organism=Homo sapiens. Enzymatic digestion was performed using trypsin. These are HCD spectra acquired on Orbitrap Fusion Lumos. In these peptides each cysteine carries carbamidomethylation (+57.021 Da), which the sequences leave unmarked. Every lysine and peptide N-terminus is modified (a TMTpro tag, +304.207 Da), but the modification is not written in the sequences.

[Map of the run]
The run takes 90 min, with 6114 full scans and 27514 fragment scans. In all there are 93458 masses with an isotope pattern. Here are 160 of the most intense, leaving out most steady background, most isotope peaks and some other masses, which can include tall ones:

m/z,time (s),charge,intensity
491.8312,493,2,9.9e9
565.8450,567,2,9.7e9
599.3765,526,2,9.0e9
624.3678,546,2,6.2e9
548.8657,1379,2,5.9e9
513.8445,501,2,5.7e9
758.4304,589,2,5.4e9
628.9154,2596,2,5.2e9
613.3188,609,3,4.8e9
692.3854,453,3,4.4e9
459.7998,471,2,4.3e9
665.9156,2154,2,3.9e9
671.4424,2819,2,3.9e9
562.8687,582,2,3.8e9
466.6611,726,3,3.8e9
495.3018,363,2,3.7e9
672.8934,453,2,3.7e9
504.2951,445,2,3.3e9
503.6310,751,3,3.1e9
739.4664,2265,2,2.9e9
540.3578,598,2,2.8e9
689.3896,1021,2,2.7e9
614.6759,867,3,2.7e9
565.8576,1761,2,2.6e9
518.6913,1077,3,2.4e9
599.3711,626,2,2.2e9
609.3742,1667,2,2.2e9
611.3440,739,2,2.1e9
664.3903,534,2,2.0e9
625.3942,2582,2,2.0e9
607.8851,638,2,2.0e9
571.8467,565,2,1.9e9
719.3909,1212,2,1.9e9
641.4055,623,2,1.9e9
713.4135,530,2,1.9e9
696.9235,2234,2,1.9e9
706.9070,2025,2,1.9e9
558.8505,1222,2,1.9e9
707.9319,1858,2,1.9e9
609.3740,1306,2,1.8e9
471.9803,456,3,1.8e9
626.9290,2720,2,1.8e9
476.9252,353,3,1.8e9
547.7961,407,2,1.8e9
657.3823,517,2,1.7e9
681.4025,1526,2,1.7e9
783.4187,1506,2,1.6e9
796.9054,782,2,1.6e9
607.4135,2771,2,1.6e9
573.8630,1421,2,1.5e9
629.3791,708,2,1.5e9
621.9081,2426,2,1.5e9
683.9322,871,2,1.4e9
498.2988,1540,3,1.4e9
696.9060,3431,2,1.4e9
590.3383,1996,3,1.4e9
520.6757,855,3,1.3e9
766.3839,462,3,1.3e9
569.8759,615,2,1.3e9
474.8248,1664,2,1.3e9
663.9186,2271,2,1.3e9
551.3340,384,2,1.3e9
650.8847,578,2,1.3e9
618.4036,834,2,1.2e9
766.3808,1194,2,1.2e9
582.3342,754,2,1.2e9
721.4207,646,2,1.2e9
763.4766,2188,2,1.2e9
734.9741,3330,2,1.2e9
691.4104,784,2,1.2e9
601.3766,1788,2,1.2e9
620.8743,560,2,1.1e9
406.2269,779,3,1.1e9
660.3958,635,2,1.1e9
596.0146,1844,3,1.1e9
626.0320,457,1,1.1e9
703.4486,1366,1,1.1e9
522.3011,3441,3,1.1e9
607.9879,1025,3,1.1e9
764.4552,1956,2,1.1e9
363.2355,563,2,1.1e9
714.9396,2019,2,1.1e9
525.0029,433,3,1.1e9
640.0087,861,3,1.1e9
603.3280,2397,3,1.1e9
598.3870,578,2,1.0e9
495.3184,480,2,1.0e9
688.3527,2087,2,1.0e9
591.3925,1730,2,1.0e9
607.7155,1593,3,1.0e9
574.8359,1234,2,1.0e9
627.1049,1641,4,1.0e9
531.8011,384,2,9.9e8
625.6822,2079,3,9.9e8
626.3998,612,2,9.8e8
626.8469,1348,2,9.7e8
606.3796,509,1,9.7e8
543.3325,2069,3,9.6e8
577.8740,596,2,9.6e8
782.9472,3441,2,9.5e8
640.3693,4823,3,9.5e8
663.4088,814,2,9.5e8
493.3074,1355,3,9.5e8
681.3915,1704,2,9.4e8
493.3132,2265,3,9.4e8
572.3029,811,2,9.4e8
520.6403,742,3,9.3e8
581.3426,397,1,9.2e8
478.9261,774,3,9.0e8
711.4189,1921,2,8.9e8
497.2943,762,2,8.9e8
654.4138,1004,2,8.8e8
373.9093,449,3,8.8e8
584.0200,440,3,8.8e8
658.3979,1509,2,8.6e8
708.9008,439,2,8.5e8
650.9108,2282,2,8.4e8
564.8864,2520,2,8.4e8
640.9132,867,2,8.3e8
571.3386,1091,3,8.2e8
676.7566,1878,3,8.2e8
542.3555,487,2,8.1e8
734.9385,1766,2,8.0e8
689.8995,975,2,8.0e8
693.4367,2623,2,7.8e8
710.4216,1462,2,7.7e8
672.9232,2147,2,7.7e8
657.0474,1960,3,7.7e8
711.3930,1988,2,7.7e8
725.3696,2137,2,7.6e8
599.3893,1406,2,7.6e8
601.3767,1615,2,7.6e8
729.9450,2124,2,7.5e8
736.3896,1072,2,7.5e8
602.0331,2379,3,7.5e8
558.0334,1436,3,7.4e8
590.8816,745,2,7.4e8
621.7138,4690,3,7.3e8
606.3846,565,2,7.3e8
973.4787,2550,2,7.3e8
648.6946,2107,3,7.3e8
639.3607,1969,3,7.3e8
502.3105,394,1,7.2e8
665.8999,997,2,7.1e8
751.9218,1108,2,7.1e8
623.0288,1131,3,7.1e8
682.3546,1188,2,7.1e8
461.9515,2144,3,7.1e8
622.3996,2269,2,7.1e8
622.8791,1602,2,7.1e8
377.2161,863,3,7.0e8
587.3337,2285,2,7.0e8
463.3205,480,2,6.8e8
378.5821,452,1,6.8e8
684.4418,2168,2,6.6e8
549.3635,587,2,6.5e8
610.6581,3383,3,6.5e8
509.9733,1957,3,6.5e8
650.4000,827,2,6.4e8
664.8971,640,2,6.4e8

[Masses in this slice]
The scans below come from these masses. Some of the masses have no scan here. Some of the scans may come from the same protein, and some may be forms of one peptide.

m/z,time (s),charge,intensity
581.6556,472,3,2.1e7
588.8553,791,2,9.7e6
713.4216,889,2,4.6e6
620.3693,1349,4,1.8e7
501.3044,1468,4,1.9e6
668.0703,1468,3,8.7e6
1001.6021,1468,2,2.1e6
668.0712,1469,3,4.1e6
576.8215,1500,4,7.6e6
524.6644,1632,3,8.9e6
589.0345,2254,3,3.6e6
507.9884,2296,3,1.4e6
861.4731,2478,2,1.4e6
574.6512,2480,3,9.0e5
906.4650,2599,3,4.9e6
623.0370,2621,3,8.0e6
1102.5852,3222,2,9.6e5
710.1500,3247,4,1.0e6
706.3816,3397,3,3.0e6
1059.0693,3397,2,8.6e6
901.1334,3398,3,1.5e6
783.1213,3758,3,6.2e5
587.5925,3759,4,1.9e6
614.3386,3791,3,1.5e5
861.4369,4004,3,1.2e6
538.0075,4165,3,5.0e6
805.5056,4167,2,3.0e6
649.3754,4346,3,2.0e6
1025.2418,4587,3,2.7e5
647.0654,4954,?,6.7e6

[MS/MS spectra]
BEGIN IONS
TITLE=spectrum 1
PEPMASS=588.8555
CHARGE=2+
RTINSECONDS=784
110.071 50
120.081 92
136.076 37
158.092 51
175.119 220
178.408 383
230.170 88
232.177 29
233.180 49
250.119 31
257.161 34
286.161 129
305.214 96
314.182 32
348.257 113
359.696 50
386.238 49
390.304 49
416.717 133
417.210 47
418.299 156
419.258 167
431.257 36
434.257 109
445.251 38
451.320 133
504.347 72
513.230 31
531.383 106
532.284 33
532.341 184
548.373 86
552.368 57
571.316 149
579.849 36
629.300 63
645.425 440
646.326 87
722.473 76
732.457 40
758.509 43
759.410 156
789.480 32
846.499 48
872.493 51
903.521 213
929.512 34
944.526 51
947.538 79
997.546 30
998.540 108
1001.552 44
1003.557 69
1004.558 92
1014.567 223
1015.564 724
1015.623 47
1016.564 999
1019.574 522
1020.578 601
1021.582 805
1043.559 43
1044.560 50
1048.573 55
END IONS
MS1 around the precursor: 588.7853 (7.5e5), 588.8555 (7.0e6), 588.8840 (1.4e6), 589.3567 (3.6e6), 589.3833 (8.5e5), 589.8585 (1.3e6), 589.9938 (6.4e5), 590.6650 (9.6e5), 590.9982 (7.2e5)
Annotated peaks: 158.092 [y1-NH3], 175.119 [y1], 257.161 [y2-NH3], 305.214 [whole tag], 314.182 [y3-NH3], 390.304 [a1], 418.299 [b1], 445.251 [y5], 531.383 [b2], 532.284 [y6], 579.849 [precursor-H2O^2+], 629.300 [y7-NH3], 645.425 [b3], 646.326 [y7], 732.457 [b4], 759.410 [y8], 789.480 [b5], 846.499 [b6], 903.521 [b7]
Potential peptides:
  LINSGGGVR: high, 99%
From: DNA topoisomerase 2-binding protein 1 (TOPBP1, Q92547)

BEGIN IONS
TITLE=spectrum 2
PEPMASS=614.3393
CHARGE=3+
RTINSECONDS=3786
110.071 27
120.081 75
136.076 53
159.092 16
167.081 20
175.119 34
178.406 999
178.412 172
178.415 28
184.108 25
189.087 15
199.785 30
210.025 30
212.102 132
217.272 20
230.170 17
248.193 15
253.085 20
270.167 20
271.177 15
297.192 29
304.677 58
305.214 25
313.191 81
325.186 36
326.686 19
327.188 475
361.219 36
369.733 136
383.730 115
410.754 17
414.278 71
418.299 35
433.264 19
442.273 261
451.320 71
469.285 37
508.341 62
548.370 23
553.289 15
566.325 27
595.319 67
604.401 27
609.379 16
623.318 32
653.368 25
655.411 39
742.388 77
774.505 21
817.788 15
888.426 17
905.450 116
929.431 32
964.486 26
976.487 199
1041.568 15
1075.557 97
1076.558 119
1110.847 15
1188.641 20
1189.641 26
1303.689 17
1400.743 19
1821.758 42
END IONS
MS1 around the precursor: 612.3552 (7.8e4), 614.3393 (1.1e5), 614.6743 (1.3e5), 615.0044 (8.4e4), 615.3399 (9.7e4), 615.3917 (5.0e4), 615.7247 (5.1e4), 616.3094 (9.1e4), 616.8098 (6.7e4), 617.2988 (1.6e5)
Annotated peaks: 110.071 [imm(H)], 120.081 [imm(F)], 136.076 [imm(Y)], 175.119 [y1], 184.108 [internal PN-CO], 212.102 [internal PN], 270.167 [b2^2+], 271.177 [y2-NH3], 305.214 [whole tag], 325.186 [internal PNI], 327.188 [b3^2+], 383.730 [b4^2+], 414.278 [a1], 433.264 [b5^2+], 442.273 [b1], 595.319 [y5], 653.368 [b3], 742.388 [y6], 888.426 [y7-NH3], 905.450 [y7], 976.487 [y8], 1075.557 [y9], 1076.558 [y9 M+1], 1188.641 [y10], 1189.641 [y10 M+1]
Potential peptides:
  HPNIVAYFGSYLR: high, 99%
From: Mitogen-activated protein kinase kinase kinase kinase 3 (MAP4K3, Q8IVH8)

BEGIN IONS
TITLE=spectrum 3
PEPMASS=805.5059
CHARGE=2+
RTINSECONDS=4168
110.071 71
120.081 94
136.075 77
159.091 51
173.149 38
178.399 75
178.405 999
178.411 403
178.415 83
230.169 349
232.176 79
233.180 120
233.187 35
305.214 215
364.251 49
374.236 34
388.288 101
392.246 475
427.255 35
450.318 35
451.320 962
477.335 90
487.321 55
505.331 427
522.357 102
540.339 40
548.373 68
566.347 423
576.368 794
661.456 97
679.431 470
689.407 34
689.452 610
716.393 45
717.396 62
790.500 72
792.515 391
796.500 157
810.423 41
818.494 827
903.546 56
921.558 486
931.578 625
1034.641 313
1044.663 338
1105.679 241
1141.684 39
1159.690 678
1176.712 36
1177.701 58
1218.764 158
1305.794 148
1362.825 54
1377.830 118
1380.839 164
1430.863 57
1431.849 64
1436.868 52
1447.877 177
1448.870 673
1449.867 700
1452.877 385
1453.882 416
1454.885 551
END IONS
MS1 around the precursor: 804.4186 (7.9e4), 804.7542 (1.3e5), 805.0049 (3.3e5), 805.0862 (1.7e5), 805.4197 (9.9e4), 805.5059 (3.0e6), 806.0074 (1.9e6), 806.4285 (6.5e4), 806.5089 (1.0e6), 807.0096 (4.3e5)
Annotated peaks: 305.214 [whole tag], 364.251 [a1], 392.246 [b1], 427.255 [internal LAIE], 451.320 [y1], 477.335 [a2], 487.321 [b2-H2O], 505.331 [b2], 548.373 [a3], 566.347 [y2], 576.368 [b3], 661.456 [a4], 679.431 [y3], 689.452 [b4], 790.500 [a5], 792.515 [y4], 796.500 [precursor-H2O^2+], 818.494 [b5], 903.546 [y5-H2O], 921.558 [y5], 931.578 [b6], 1034.641 [y6], 1044.663 [b7], 1105.679 [y7], 1141.684 [b8-H2O], 1159.690 [b8], 1218.764 [y8]
Potential peptides:
  SLAIELLDK: high, 99%
From: Mitogen-activated protein kinase kinase kinase kinase 3 (MAP4K3, Q8IVH8)

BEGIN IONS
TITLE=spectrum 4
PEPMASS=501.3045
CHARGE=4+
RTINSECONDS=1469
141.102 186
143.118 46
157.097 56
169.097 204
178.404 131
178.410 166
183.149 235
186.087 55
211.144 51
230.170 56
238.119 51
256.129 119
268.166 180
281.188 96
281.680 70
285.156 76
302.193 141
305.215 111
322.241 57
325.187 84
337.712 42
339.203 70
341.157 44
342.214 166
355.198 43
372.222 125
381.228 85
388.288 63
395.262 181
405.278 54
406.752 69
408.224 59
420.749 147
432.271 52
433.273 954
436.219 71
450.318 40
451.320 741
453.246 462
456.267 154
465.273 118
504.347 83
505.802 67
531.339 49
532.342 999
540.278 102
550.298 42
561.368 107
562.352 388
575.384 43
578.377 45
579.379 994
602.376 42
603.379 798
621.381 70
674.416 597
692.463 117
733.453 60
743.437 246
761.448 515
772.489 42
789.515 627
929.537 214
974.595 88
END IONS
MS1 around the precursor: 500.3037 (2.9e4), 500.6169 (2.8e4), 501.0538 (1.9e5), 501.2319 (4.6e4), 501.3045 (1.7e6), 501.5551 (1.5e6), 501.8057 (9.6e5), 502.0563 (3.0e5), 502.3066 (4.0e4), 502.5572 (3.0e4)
Annotated peaks: 141.102 [internal PA-CO], 157.097 [internal VG], 169.097 [internal PA], 183.149 [internal PL-CO], 186.087 [internal GQ], 211.144 [internal PL], 238.119 [internal ASP-H2O], 256.129 [internal ASP], 268.166 [internal PAV], 281.680 [y2-NH3^2+], 285.156 [internal VGQ], 305.215 [whole tag], 325.187 [internal PAVG], 339.203 [internal QPL], 355.198 [internal SPAV], 395.262 [y4^2+], 405.278 [a1], 433.273 [b1], 451.320 [y1], 453.246 [internal PAVGQ], 504.347 [a2], 532.342 [b2], 550.298 [internal PAVGQP], 561.368 [y2-H2O], 562.352 [y2-NH3], 575.384 [a3], 579.379 [y2], 603.379 [b3], 621.381 [y9^2+], 674.416 [b4], 692.463 [y3], 733.453 [a5], 743.437 [b5-H2O], 761.448 [b5], 772.489 [y4-NH3], 789.515 [y4], 929.537 [b7], 974.595 [y6]
Potential peptides:
  QVAASPAVGQPLQK: high, 99%
From: DNA topoisomerase 2-binding protein 1 (TOPBP1, Q92547)

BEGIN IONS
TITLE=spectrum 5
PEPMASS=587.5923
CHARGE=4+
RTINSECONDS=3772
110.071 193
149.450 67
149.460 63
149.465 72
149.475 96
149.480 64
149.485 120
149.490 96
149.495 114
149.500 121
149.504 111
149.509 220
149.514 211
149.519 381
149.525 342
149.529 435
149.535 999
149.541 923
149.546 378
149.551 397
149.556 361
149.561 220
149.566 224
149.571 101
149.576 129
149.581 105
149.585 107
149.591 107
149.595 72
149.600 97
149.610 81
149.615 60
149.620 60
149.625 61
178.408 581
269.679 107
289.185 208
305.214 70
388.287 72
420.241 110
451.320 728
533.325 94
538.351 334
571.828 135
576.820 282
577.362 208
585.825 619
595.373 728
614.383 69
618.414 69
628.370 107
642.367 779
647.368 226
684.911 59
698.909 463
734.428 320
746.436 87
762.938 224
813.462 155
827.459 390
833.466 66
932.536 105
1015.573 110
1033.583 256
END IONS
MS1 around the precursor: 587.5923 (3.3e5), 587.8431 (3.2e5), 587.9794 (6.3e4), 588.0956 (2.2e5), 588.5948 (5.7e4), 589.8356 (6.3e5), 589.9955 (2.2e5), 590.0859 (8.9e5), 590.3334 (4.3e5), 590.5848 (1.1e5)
Annotated peaks: 110.071 [imm(H)], 269.679 [y2^2+], 289.185 [y3-H2O^2+], 305.214 [whole tag], 420.241 [b1], 451.320 [y1], 533.325 [b2], 538.351 [y2], 576.820 [b8-H2O^2+], 577.362 [y3-H2O], 585.825 [b8^2+], 595.373 [y3], 642.367 [b9^2+], 647.368 [b3], 698.909 [b10^2+], 734.428 [b11^2+], 746.436 [b4], 762.938 [b12^2+], 827.459 [b13^2+], 833.466 [b5], 932.536 [b6], 1015.573 [b7-H2O], 1033.583 [b7]
Potential peptides:
  DLNVSVTHLIAGEVGSK: high, 99%
From: DNA topoisomerase 2-binding protein 1 (TOPBP1, Q92547)

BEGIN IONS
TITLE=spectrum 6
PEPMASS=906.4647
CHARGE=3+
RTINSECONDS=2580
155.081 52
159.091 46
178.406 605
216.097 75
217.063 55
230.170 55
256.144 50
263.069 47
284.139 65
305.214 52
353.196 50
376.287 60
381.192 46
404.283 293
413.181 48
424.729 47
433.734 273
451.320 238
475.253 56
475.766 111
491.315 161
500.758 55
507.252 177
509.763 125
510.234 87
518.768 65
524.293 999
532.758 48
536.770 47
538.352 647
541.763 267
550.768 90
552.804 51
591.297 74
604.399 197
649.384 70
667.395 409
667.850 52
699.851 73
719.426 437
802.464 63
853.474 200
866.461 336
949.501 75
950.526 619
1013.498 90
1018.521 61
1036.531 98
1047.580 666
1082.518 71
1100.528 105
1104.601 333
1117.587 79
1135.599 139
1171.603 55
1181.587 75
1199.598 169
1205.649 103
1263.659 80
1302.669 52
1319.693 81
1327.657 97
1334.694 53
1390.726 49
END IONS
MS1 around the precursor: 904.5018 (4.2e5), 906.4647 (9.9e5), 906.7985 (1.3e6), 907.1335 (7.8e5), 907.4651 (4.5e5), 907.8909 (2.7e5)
Annotated peaks: 155.081 [internal GP], 159.091 [imm(W)], 216.097 [internal NT], 256.144 [internal PW-CO], 263.069 [internal DM[Oxidation]], 284.139 [internal PW], 305.214 [whole tag], 376.287 [a1], 381.192 [internal PPW], 404.283 [b1], 413.181 [internal PWE], 451.320 [y1], 475.766 [y5^2+], 491.315 [b2], 510.234 [internal PPWE], 524.293 [y6^2+], 538.352 [y2], 552.804 [y7^2+], 604.399 [b3], 649.384 [y3-H2O], 667.395 [y3], 719.426 [b4], 802.464 [b5-CH4SO], 853.474 [y4], 866.461 [b5], 949.501 [b6-CH4SO], 950.526 [y5], 1013.498 [b6], 1036.531 [b7-CH4SO], 1047.580 [y6], 1082.518 [b7-H2O], 1100.528 [b7], 1104.601 [y7], 1135.599 [b8-CH4SO], 1171.603 [a8], 1181.587 [b8-H2O], 1199.598 [b8], 1205.649 [y8], 1263.659 [b9-CH4SO], 1302.669 [y9-NH3], 1319.693 [y9], 1327.657 [b9], 1334.694 [b10-CH4SO], 1390.726 [y10]
Potential peptides:
  VSLDM[Oxidation]M[Oxidation]SVQANTGPPWESK: high, 99%
From: Protein O-glucosyltransferase 2 (POGLUT2, Q6UW63)

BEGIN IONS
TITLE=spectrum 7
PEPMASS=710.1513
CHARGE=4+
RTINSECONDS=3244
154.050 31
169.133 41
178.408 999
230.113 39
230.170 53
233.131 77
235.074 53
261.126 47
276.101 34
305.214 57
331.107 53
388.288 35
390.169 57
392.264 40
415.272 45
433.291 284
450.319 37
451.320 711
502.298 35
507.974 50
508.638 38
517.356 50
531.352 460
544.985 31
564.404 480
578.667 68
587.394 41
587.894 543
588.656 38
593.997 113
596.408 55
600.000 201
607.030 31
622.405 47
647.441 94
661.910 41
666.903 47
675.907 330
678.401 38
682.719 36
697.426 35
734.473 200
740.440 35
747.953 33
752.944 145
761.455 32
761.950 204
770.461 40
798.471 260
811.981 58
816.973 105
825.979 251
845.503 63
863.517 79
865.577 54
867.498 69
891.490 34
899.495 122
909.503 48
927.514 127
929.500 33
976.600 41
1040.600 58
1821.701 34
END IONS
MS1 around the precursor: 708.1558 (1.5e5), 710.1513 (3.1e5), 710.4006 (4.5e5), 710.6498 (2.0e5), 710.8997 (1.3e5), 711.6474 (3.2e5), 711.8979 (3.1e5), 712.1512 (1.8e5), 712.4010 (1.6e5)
Annotated peaks: 230.113 [internal TQ], 233.131 [internal M[Oxidation]I-CO], 235.074 [internal SM[Oxidation]], 261.126 [internal M[Oxidation]I], 305.214 [whole tag], 433.291 [b3^2+], 451.320 [y1], 531.352 [b5^2+], 564.404 [y2], 587.894 [b6^2+], 647.441 [y3-CH4SO], 734.473 [y4-CH4SO], 798.471 [y4], 863.517 [y5-CH4SO], 865.577 [b3], 899.495 [b11^2+], 909.503 [y5-H2O], 927.514 [y5], 976.600 [y6-CH4SO], 1040.600 [y6]
Potential peptides:
  AGKPVICATQM[Dioxidation]LESM[Oxidation]IK: medium, 80%
  anything else: very low, 20%
From: Pyruvate kinase PKM (PKM, P14618), if the peptide is right

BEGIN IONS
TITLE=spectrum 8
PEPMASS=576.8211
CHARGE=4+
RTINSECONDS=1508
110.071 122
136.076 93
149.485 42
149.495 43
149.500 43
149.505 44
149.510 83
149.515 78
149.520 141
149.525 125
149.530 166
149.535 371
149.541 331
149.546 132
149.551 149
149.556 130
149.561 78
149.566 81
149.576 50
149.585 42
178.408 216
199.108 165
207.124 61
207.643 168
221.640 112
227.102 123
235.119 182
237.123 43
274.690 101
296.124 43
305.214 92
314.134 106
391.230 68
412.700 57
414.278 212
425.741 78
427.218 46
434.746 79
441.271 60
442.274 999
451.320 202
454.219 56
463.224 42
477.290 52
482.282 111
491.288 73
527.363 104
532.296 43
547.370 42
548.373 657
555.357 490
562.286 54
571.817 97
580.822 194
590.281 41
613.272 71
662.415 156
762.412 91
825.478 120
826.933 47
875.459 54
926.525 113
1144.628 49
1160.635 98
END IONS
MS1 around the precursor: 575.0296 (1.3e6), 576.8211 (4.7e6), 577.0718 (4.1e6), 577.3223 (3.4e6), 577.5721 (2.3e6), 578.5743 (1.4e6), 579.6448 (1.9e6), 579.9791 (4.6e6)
Annotated peaks: 110.071 [imm(H)], 136.076 [imm(Y)], 199.108 [internal PE-CO], 207.124 [internal PH-CO], 221.640 [b1^2+], 227.102 [internal PE], 235.119 [internal PH], 274.690 [y2^2+], 296.124 [internal PES-H2O], 305.214 [whole tag], 314.134 [internal PES], 391.230 [b4^2+], 414.278 [a1], 425.741 [b5-H2O^2+], 427.218 [internal LPES], 434.746 [b5^2+], 442.274 [b1], 451.320 [y1], 482.282 [b6-H2O^2+], 491.288 [b6^2+], 527.363 [a2], 532.296 [y6^2+], 548.373 [y2], 555.357 [b2], 571.817 [y7-H2O^2+], 580.822 [y7^2+], 590.281 [internal PESLY], 613.272 [internal PHTYN], 662.415 [y3], 762.412 [y10^2+], 825.478 [y4], 826.933 [y11^2+], 875.459 [y12^2+], 926.525 [y5], 1144.628 [b7], 1160.635 [y7]
Potential peptides:
  HLPESLYPHTYNPK: high, 99%
From: DNA topoisomerase 2-binding protein 1 (TOPBP1, Q92547)

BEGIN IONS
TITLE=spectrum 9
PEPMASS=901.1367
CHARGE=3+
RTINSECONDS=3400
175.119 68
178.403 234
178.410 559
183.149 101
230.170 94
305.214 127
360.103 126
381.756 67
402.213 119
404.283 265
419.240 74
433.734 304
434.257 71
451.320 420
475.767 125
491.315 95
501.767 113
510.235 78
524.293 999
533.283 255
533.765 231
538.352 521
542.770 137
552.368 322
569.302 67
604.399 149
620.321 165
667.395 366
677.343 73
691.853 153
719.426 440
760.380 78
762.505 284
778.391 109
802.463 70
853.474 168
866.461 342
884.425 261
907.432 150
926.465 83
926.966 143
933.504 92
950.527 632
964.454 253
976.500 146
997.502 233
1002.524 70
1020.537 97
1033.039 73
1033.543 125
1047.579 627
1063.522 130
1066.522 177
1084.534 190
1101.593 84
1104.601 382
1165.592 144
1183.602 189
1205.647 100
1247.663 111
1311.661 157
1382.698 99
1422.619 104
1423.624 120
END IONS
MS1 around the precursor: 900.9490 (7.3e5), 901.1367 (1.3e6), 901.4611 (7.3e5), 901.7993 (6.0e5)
Compared with scan 6, the neutral mass is about 15.98 Da lighter. Recurring here: that scan's y3, y4, y5, y5^2+, y6, y6^2+, y7 and y8. Shifted by that mass: that scan's b6 to 997.502, b7 to 1084.534, b8 to 1183.602, b9 to 1311.661.
Annotated peaks: 305.214 [whole tag], 404.283 [b1], 451.320 [y1], 475.767 [y5^2+], 491.315 [b2], 510.235 [internal PPWE], 524.293 [y6^2+], 538.352 [y2], 604.399 [b3], 667.395 [y3], 719.426 [b4], 802.463 [b5-CH4SO], 853.474 [y4], 866.461 [b5], 933.504 [y5-NH3], 950.527 [y5], 997.502 [b6], 1020.537 [b7-CH4SO], 1047.579 [y6], 1066.522 [b7-H2O], 1084.534 [b7], 1104.601 [y7], 1165.592 [b8-H2O], 1183.602 [b8], 1205.647 [y8], 1247.663 [b9-CH4SO], 1311.661 [b9], 1382.698 [b10]
Potential peptides:
  VSLDM[Oxidation]MSVQANTGPPWESK: high, 99%
From: Protein O-glucosyltransferase 2 (POGLUT2, Q6UW63)

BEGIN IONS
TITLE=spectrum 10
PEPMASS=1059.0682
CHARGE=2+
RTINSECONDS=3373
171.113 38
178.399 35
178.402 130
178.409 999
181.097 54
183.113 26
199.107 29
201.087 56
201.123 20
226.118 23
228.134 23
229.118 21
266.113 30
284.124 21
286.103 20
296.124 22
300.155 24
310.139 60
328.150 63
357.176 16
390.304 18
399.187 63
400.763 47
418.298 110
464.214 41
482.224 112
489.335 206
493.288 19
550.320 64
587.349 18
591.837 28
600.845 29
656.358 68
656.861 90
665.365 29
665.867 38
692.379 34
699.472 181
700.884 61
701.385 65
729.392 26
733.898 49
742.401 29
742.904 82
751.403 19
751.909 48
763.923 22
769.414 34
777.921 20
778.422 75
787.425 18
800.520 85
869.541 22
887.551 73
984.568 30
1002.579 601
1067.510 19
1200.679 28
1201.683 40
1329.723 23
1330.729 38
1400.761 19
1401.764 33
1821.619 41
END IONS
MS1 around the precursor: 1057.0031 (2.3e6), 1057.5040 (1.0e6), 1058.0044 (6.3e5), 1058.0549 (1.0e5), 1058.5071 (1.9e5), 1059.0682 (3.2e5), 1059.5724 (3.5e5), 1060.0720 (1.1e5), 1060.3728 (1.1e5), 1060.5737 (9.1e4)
Annotated peaks: 201.087 [y2-H2O], 228.134 [internal AVG], 300.155 [y3-H2O], 310.139 [internal PTE-H2O], 328.150 [internal PTE], 357.176 [internal GAVE], 390.304 [a1], 399.187 [internal PTEA], 418.298 [b1], 489.335 [b2], 699.472 [b4], 800.520 [b5], 869.541 [b6-H2O], 887.551 [b6], 984.568 [b7-H2O], 1002.579 [b7], 1200.679 [b9], 1201.683 [b9 M+1], 1329.723 [b10], 1400.761 [b11], 1401.764 [b11 M+1]
Potential peptides:
  LAPITSDPTEATAVGAVEA: high, 99%
From: Pyruvate kinase PKM (PKM, P14618)

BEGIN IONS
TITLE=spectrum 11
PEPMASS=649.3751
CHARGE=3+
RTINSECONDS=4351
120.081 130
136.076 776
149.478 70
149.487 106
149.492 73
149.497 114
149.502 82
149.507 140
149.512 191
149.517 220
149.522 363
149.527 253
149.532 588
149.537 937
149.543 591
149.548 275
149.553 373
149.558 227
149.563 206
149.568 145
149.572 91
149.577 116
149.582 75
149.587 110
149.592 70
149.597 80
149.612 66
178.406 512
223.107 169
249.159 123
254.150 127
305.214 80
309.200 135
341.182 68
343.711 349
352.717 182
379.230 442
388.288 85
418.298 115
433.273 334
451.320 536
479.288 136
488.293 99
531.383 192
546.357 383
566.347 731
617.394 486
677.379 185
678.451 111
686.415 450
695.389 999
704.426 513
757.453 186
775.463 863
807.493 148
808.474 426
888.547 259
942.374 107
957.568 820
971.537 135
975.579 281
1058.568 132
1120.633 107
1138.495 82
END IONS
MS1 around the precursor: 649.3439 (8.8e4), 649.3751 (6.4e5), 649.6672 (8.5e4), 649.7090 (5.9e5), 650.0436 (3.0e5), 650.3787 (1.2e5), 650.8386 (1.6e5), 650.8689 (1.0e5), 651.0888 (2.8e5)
Annotated peaks: 136.076 [imm(Y)], 305.214 [whole tag], 433.273 [b1], 451.320 [y1], 546.357 [b2], 566.347 [y2], 617.394 [b3], 677.379 [y3-H2O], 686.415 [b4-H2O], 695.389 [y3], 704.426 [b4], 757.453 [b5-H2O], 775.463 [b5], 808.474 [y4], 888.547 [b6], 957.568 [b7-H2O], 971.537 [y5], 975.579 [b7], 1058.568 [y6], 1120.633 [b8-H2O]
Potential peptides:
  QLASALSYLEDK: high, 99%
From: Tyrosine-protein kinase JAK1 (JAK1, P23458)

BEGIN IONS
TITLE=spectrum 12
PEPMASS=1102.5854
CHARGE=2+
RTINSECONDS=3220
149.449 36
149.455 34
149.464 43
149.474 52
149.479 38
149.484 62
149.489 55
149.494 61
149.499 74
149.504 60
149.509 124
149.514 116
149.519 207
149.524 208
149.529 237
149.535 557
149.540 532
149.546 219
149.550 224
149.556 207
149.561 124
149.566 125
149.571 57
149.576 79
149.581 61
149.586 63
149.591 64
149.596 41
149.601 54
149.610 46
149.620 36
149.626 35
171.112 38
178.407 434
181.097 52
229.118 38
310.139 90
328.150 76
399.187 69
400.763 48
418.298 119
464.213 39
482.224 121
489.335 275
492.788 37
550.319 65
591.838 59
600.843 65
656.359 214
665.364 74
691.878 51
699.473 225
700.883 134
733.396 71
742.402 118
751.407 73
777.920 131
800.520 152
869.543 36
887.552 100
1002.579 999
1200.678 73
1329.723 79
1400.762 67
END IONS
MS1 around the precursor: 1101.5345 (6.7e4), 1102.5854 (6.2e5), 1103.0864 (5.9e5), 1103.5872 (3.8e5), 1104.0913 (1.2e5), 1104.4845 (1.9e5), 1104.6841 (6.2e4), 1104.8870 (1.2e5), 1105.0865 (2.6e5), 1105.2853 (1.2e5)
Against scan 10, this peptide measures about 87.03 Da heavier. Shared peaks include that scan's b2, b4, b5, b6, b7, b9, b10 and b11.
Annotated peaks: 310.139 [internal PTE-H2O], 328.150 [internal PTE], 399.187 [internal PTEA], 418.298 [b1], 489.335 [b2], 699.473 [b4], 800.520 [b5], 869.543 [b6-H2O], 887.552 [b6], 1002.579 [b7], 1200.678 [b9], 1329.723 [b10], 1400.762 [b11]
Potential peptides:
  LAPITSDPTEATAVGAVEAS: fairly high, 90%
From: Pyruvate kinase PKM (PKM, P14618)

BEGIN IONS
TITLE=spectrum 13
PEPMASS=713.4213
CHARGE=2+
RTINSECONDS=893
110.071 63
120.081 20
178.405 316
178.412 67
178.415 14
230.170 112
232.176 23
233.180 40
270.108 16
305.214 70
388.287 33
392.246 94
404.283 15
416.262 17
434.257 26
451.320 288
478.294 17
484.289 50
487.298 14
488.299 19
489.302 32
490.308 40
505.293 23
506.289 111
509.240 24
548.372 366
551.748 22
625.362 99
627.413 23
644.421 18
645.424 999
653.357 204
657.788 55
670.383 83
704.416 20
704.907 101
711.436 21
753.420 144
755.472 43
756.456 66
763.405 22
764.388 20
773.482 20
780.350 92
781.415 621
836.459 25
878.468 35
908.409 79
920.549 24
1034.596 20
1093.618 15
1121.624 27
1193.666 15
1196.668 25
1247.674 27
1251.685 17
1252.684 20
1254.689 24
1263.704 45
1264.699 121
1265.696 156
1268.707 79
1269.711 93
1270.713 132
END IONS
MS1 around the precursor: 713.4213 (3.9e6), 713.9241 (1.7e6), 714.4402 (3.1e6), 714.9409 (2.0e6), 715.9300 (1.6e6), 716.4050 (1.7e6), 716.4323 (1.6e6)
Annotated peaks: 120.081 [imm(F)], 305.214 [whole tag], 392.246 [b1], 451.320 [y1], 478.294 [a2], 506.289 [b2], 548.372 [y2], 625.362 [a3], 627.413 [y3-H2O], 645.424 [y3], 653.357 [b3], 704.416 [precursor-H2O^2+], 704.907 [precursor-NH3^2+], 753.420 [a4], 755.472 [y4-H2O], 756.456 [y4-NH3], 763.405 [b4-H2O], 764.388 [b4-NH3], 773.482 [y4], 781.415 [b4], 878.468 [b5], 920.549 [y5], 1034.596 [y6]
Potential peptides:
  SNFQPPK: high, 99%
From: Mitogen-activated protein kinase kinase kinase kinase 3 (MAP4K3, Q8IVH8) (or a close relative)
Apparently also in the isolation window: EACDQHGPDLYPK [z=3] - 505.293 [b2], 711.436 [y3], 780.350 [b4], 908.409 [b5], 1093.618 [y7]

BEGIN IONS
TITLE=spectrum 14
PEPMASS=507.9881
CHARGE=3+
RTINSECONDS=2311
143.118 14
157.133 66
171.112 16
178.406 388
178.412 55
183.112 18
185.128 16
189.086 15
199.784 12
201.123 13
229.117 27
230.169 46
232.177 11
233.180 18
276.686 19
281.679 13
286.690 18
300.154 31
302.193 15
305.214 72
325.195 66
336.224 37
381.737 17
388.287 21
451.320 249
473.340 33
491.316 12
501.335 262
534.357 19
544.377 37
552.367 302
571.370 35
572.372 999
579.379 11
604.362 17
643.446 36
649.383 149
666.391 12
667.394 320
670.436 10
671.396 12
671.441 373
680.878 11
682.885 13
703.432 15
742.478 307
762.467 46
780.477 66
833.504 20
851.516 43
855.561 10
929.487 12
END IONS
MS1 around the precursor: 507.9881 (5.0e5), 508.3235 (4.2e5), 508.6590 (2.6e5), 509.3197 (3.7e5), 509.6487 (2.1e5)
Annotated peaks: 143.118 [internal VA-CO], 157.133 [internal AL-CO], 171.112 [internal VA], 185.128 [internal AL], 201.123 [internal LD-CO], 229.117 [internal LD], 276.686 [y2^2+], 300.154 [internal ALD], 305.214 [whole tag], 325.195 [y3-H2O^2+], 381.737 [y4-H2O^2+], 451.320 [y1], 473.340 [a2], 501.335 [b2], 534.357 [y2-H2O], 544.377 [a3], 552.367 [y2], 572.372 [b3], 643.446 [a4], 649.383 [y3-H2O], 667.394 [y3], 671.441 [b4], 742.478 [b5], 762.467 [y4-H2O], 780.477 [y4], 833.504 [y5-H2O], 851.516 [y5], 855.561 [b6]
Potential peptides:
  PVAVALDTK: high, 99%
From: Pyruvate kinase PKM (PKM, P14618)

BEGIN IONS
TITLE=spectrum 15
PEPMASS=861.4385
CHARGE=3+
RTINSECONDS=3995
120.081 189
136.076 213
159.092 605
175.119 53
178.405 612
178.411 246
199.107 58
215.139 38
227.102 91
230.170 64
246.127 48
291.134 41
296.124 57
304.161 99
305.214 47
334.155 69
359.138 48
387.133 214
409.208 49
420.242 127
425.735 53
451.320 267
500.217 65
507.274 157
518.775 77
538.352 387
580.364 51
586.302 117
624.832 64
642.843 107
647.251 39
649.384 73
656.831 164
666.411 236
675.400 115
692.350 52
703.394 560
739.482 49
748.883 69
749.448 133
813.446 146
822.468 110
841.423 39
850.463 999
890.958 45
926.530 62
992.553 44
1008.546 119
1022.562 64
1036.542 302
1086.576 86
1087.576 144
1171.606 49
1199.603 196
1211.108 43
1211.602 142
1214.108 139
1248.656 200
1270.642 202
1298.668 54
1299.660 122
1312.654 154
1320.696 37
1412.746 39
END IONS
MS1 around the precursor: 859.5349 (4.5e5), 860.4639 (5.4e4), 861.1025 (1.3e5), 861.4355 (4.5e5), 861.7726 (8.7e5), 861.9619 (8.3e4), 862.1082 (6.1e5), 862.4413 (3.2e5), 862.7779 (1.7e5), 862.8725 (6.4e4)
Annotated peaks: 120.081 [imm(F)], 136.076 [imm(Y)], 159.092 [imm(W)], 199.107 [internal PE-CO], 227.102 [internal PE], 305.214 [whole tag], 334.155 [internal FW], 387.133 [internal PEC], 420.242 [b1], 451.320 [y1], 500.217 [internal PECL], 507.274 [b2], 538.352 [y2], 624.832 [y8-CH4SO^2+], 647.251 [internal PECLM[Oxidation]], 649.384 [y3-NH3], 656.831 [y8^2+], 666.411 [y3], 675.400 [a4], 692.350 [y9^2+], 703.394 [b4], 749.448 [y4-CH4SO], 813.446 [y4], 822.468 [a5], 850.463 [b5], 926.530 [y5], 1008.546 [a6], 1022.562 [y6-CH4SO], 1036.542 [b6], 1171.606 [a7], 1199.603 [b7], 1248.656 [y8-CH4SO], 1270.642 [b8], 1312.654 [y8]
Potential peptides:
  DSPVFWYAPECLM[Oxidation]QSK: high, 99%
From: Tyrosine-protein kinase JAK1 (JAK1, P23458)

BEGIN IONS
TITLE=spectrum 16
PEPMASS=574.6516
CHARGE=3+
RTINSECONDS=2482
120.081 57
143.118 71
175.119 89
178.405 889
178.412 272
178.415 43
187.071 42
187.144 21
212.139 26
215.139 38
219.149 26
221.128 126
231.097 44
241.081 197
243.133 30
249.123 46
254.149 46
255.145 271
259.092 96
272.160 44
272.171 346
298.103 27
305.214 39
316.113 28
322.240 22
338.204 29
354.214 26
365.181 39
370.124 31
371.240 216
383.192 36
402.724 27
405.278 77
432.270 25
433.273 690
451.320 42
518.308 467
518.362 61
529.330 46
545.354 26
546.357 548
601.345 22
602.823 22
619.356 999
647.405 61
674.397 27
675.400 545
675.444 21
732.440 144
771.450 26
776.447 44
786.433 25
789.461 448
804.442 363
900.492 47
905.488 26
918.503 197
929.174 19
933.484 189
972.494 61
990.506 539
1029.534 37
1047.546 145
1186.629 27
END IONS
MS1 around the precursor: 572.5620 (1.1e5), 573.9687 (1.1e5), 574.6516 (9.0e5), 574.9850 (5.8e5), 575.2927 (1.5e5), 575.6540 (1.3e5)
Annotated peaks: 120.081 [imm(F)], 175.119 [y1], 187.071 [internal EG], 187.144 [internal IT-CO], 215.139 [internal IT], 221.128 [internal TF-CO], 231.097 [internal EE-CO], 241.081 [internal EE-H2O], 243.133 [internal LE], 249.123 [internal TF], 254.149 [internal GIT-H2O], 255.145 [y2-NH3], 259.092 [internal EE], 272.160 [internal GIT], 272.171 [y2], 298.103 [internal EEG-H2O], 305.214 [whole tag], 316.113 [internal EEG], 354.214 [y3-NH3], 371.240 [y3], 405.278 [a1], 433.273 [b1], 518.308 [y4], 518.362 [a2], 529.330 [b2-NH3], 546.357 [b2], 601.345 [y5-H2O], 619.356 [y5], 647.405 [a3], 675.400 [b3], 732.440 [y6], 771.450 [y7-H2O], 776.447 [a4], 786.433 [b4-H2O], 789.461 [y7], 804.442 [b4], 900.492 [y8-H2O], 905.488 [a5], 918.503 [y8], 933.484 [b5], 972.494 [b6-H2O], 990.506 [b6], 1029.534 [y9-H2O], 1047.546 [y9], 1186.629 [b8-H2O]
Potential peptides:
  QLEEEGITFVPR: high, 99%
From: SEC14-like protein 1 (SEC14L1, Q92503)

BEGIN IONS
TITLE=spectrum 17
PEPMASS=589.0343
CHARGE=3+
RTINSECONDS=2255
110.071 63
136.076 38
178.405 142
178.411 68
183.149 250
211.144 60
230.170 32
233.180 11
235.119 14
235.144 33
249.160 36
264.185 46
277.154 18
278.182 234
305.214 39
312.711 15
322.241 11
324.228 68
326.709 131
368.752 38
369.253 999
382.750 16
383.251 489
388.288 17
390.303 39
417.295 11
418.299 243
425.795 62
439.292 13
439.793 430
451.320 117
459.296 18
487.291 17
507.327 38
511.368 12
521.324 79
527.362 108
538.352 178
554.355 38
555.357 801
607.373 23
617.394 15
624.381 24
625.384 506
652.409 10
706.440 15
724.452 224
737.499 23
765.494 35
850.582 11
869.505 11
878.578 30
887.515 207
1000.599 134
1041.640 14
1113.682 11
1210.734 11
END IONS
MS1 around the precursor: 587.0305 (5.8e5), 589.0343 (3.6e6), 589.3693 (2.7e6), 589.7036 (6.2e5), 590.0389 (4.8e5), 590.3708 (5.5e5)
Annotated peaks: 110.071 [imm(H)], 136.076 [imm(Y)], 183.149 [internal PI-CO], 211.144 [internal PI], 235.119 [internal HP], 249.160 [internal LY-CO], 277.154 [internal LY], 278.182 [b2^2+], 305.214 [whole tag], 324.228 [internal PIL], 326.709 [b3^2+], 383.251 [b4^2+], 390.303 [a1], 418.299 [b1], 439.793 [b5^2+], 451.320 [y1], 487.291 [internal PILY], 521.324 [b6^2+], 527.362 [a2], 538.352 [y2], 555.357 [b2], 607.373 [y3-H2O], 625.384 [y3], 652.409 [b3], 706.440 [y4-H2O], 724.452 [y4], 737.499 [a4], 765.494 [b4], 850.582 [a5], 869.505 [y5-H2O], 878.578 [b5], 887.515 [y5], 1000.599 [y6], 1041.640 [b6], 1113.682 [y7], 1210.734 [y8]
Potential peptides:
  LHPILYVSSK: high, 99%
From: Protein Spindly (SPDL1, Q96EA4)

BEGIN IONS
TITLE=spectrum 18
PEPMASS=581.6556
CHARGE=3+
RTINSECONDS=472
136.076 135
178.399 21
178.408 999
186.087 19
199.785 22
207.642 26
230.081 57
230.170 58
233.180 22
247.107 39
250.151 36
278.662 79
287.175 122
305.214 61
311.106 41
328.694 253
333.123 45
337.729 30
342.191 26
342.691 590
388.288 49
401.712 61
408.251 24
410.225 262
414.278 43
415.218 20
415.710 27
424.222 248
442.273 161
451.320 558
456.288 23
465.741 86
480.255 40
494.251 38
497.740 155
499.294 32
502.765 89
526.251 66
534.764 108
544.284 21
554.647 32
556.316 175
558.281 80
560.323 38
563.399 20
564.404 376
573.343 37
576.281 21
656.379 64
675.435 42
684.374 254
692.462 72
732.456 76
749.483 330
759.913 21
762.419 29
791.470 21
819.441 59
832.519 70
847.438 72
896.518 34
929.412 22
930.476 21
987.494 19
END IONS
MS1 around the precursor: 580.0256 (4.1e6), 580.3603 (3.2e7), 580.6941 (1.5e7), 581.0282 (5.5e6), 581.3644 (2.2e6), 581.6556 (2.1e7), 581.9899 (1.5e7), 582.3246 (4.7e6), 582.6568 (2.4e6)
Annotated peaks: 136.076 [imm(Y)], 186.087 [internal GQ], 250.151 [b2^2+], 278.662 [b3^2+], 305.214 [whole tag], 311.106 [internal YM[Oxidation]], 333.123 [internal M[Oxidation]GQ], 342.691 [b4^2+], 414.278 [a1], 415.218 [b5-H2O^2+], 415.710 [b5-NH3^2+], 424.222 [b5^2+], 442.273 [b1], 451.320 [y1], 497.740 [b6^2+], 499.294 [b2], 526.251 [b7^2+], 556.316 [b3], 560.323 [precursor-CH4SO^3+], 564.404 [y2], 656.379 [a4], 675.435 [y3-NH3], 684.374 [b4], 692.462 [y3], 732.456 [y4-NH3], 749.483 [y4], 819.441 [a5], 832.519 [y5-CH4SO], 847.438 [b5], 896.518 [y5], 930.476 [b6-CH4SO], 987.494 [b7-CH4SO]
Potential peptides:
  HGGQYM[Oxidation]GQLK: high, 99%
From: DNA topoisomerase 2-binding protein 1 (TOPBP1, Q92547)

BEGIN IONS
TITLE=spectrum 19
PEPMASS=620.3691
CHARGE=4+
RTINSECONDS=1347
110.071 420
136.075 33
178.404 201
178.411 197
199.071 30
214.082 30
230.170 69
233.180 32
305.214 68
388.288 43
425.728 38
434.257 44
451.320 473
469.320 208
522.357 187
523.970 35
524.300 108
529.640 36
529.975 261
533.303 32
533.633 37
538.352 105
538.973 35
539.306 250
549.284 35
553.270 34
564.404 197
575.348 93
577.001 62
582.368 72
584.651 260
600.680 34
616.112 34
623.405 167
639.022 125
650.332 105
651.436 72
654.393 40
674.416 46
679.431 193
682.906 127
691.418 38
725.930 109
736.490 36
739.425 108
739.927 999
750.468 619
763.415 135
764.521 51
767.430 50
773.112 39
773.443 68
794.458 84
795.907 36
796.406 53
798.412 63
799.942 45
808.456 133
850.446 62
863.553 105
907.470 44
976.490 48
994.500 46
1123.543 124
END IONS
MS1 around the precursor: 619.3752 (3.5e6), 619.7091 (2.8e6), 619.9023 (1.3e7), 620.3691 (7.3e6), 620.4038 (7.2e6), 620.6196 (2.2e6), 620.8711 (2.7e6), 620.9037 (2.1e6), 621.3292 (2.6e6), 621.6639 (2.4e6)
Annotated peaks: 110.071 [imm(H)], 305.214 [whole tag], 451.320 [y1], 469.320 [b3^2+], 539.306 [b10^3+], 564.404 [y2], 577.001 [b11^3+], 582.368 [b5^2+], 600.680 [b12^3+], 616.112 [precursor-NH3^4+], 639.022 [b13^3+], 654.393 [b7^2+], 679.431 [y3], 682.906 [b8^2+], 739.927 [b9^2+], 750.468 [y4], 799.942 [b10-NH3^2+], 808.456 [b10^2+], 863.553 [y5]
Potential peptides:
  SLKPESGGNHIADLK: high, 99%
From: Tyrosine-protein kinase JAK1 (JAK1, P23458)

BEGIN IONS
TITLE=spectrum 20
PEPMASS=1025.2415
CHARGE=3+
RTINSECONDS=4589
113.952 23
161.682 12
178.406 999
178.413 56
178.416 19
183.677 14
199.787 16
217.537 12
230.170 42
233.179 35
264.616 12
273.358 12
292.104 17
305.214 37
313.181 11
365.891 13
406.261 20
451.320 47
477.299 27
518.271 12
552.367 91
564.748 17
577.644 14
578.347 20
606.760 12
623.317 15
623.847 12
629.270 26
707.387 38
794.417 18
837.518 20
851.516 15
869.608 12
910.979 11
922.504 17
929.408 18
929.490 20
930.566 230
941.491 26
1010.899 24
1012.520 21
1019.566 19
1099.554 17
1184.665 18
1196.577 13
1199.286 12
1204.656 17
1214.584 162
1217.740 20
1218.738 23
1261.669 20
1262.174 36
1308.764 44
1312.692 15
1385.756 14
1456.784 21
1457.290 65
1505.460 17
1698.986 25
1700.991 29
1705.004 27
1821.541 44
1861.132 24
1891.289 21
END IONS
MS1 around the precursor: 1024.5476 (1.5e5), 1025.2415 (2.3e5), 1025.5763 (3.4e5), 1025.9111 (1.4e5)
Relative to scan 14, the neutral mass is about 1551.76 Da heavier. The peaks in common include that scan's y1, y2 and y5.
Annotated peaks: 305.214 [whole tag], 406.261 [b1], 451.320 [y1], 477.299 [b2], 552.367 [y2], 578.347 [b3], 707.387 [b4], 794.417 [b5], 851.516 [y5], 930.566 [y14^2+], 941.491 [b6], 1012.520 [b7], 1019.566 [precursor-NH3^3+], 1099.554 [b8], 1196.577 [b9-H2O], 1214.584 [b9], 1217.740 [y9], 1218.738 [y9 M+1], 1261.669 [b21^2+], 1262.174 [b21^2+ M+1]
Potential peptides:
  TATESFASDPILYRPVAVALDTK: high, 99%
From: Pyruvate kinase PKM (PKM, P14618)

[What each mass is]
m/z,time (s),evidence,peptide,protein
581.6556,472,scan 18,HGGQYM[Oxidation]GQLK,TOPBP1
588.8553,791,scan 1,LINSGGGVR,TOPBP1
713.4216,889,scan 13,SNFQPPK,MAP4K3 (or a close relative)
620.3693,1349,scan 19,SLKPESGGNHIADLK,JAK1
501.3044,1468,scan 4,QVAASPAVGQPLQK,TOPBP1
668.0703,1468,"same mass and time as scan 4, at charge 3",QVAASPAVGQPLQK,TOPBP1
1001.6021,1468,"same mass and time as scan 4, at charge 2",QVAASPAVGQPLQK,TOPBP1
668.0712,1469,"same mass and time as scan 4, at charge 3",QVAASPAVGQPLQK,TOPBP1
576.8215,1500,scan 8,HLPESLYPHTYNPK,TOPBP1
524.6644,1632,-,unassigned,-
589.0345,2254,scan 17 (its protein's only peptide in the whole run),LHPILYVSSK,SPDL1 (rests on one peptide)
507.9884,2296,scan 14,PVAVALDTK,PKM
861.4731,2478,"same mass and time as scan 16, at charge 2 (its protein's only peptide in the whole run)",QLEEEGITFVPR,SEC14L1 (rests on one peptide)
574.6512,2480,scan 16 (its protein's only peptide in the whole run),QLEEEGITFVPR,SEC14L1 (rests on one peptide)
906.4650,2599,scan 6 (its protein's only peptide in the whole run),VSLDM[Oxidation]M[Oxidation]SVQANTGPPWESK,POGLUT2 (rests on one peptide)
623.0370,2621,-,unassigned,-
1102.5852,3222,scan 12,LAPITSDPTEATAVGAVEAS,PKM
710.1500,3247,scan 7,AGKPVICATQM[Dioxidation]LESM[Oxidation]IK (uncertain),"PKM, if the peptide is right"
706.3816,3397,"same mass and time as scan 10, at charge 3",LAPITSDPTEATAVGAVEA,PKM
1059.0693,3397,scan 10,LAPITSDPTEATAVGAVEA,PKM
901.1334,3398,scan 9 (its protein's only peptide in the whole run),VSLDM[Oxidation]MSVQANTGPPWESK,POGLUT2 (rests on one peptide)
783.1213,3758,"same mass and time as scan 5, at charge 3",DLNVSVTHLIAGEVGSK,TOPBP1
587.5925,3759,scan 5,DLNVSVTHLIAGEVGSK,TOPBP1
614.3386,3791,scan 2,HPNIVAYFGSYLR,MAP4K3
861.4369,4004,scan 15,DSPVFWYAPECLM[Oxidation]QSK,JAK1
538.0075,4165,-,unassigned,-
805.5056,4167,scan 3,SLAIELLDK,MAP4K3
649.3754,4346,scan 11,QLASALSYLEDK,JAK1
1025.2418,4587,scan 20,TATESFASDPILYRPVAVALDTK,PKM
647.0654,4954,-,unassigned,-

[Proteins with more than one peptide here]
- Scans 1, 4, 5, 8 and 18: 5 peptides of DNA topoisomerase 2-binding protein 1 (TOPBP1, Q92547). These scans cover residues 138-154, 225-234, 380-388, 801-814 and 983-996 of its 1522 residues.
- Scans 2, 3 and 13: 3 peptides of Mitogen-activated protein kinase kinase kinase kinase 3 (MAP4K3, Q8IVH8). These scans cover residues 70-82, 229-235 and 280-288 of its 894 residues. 1 of the peptides could also come from a close relative.
- Scans 10, 12, 14 and 20: 4 peptides of Pyruvate kinase PKM (PKM, P14618). These scans cover residues 93-115 and 401-420 of its 531 residues. Scan 7 may belong here too.
- Scans 11, 15 and 19: 3 peptides of Tyrosine-protein kinase JAK1 (JAK1, P23458). These scans cover residues 697-708, 909-923 and 1042-1057 of its 1154 residues.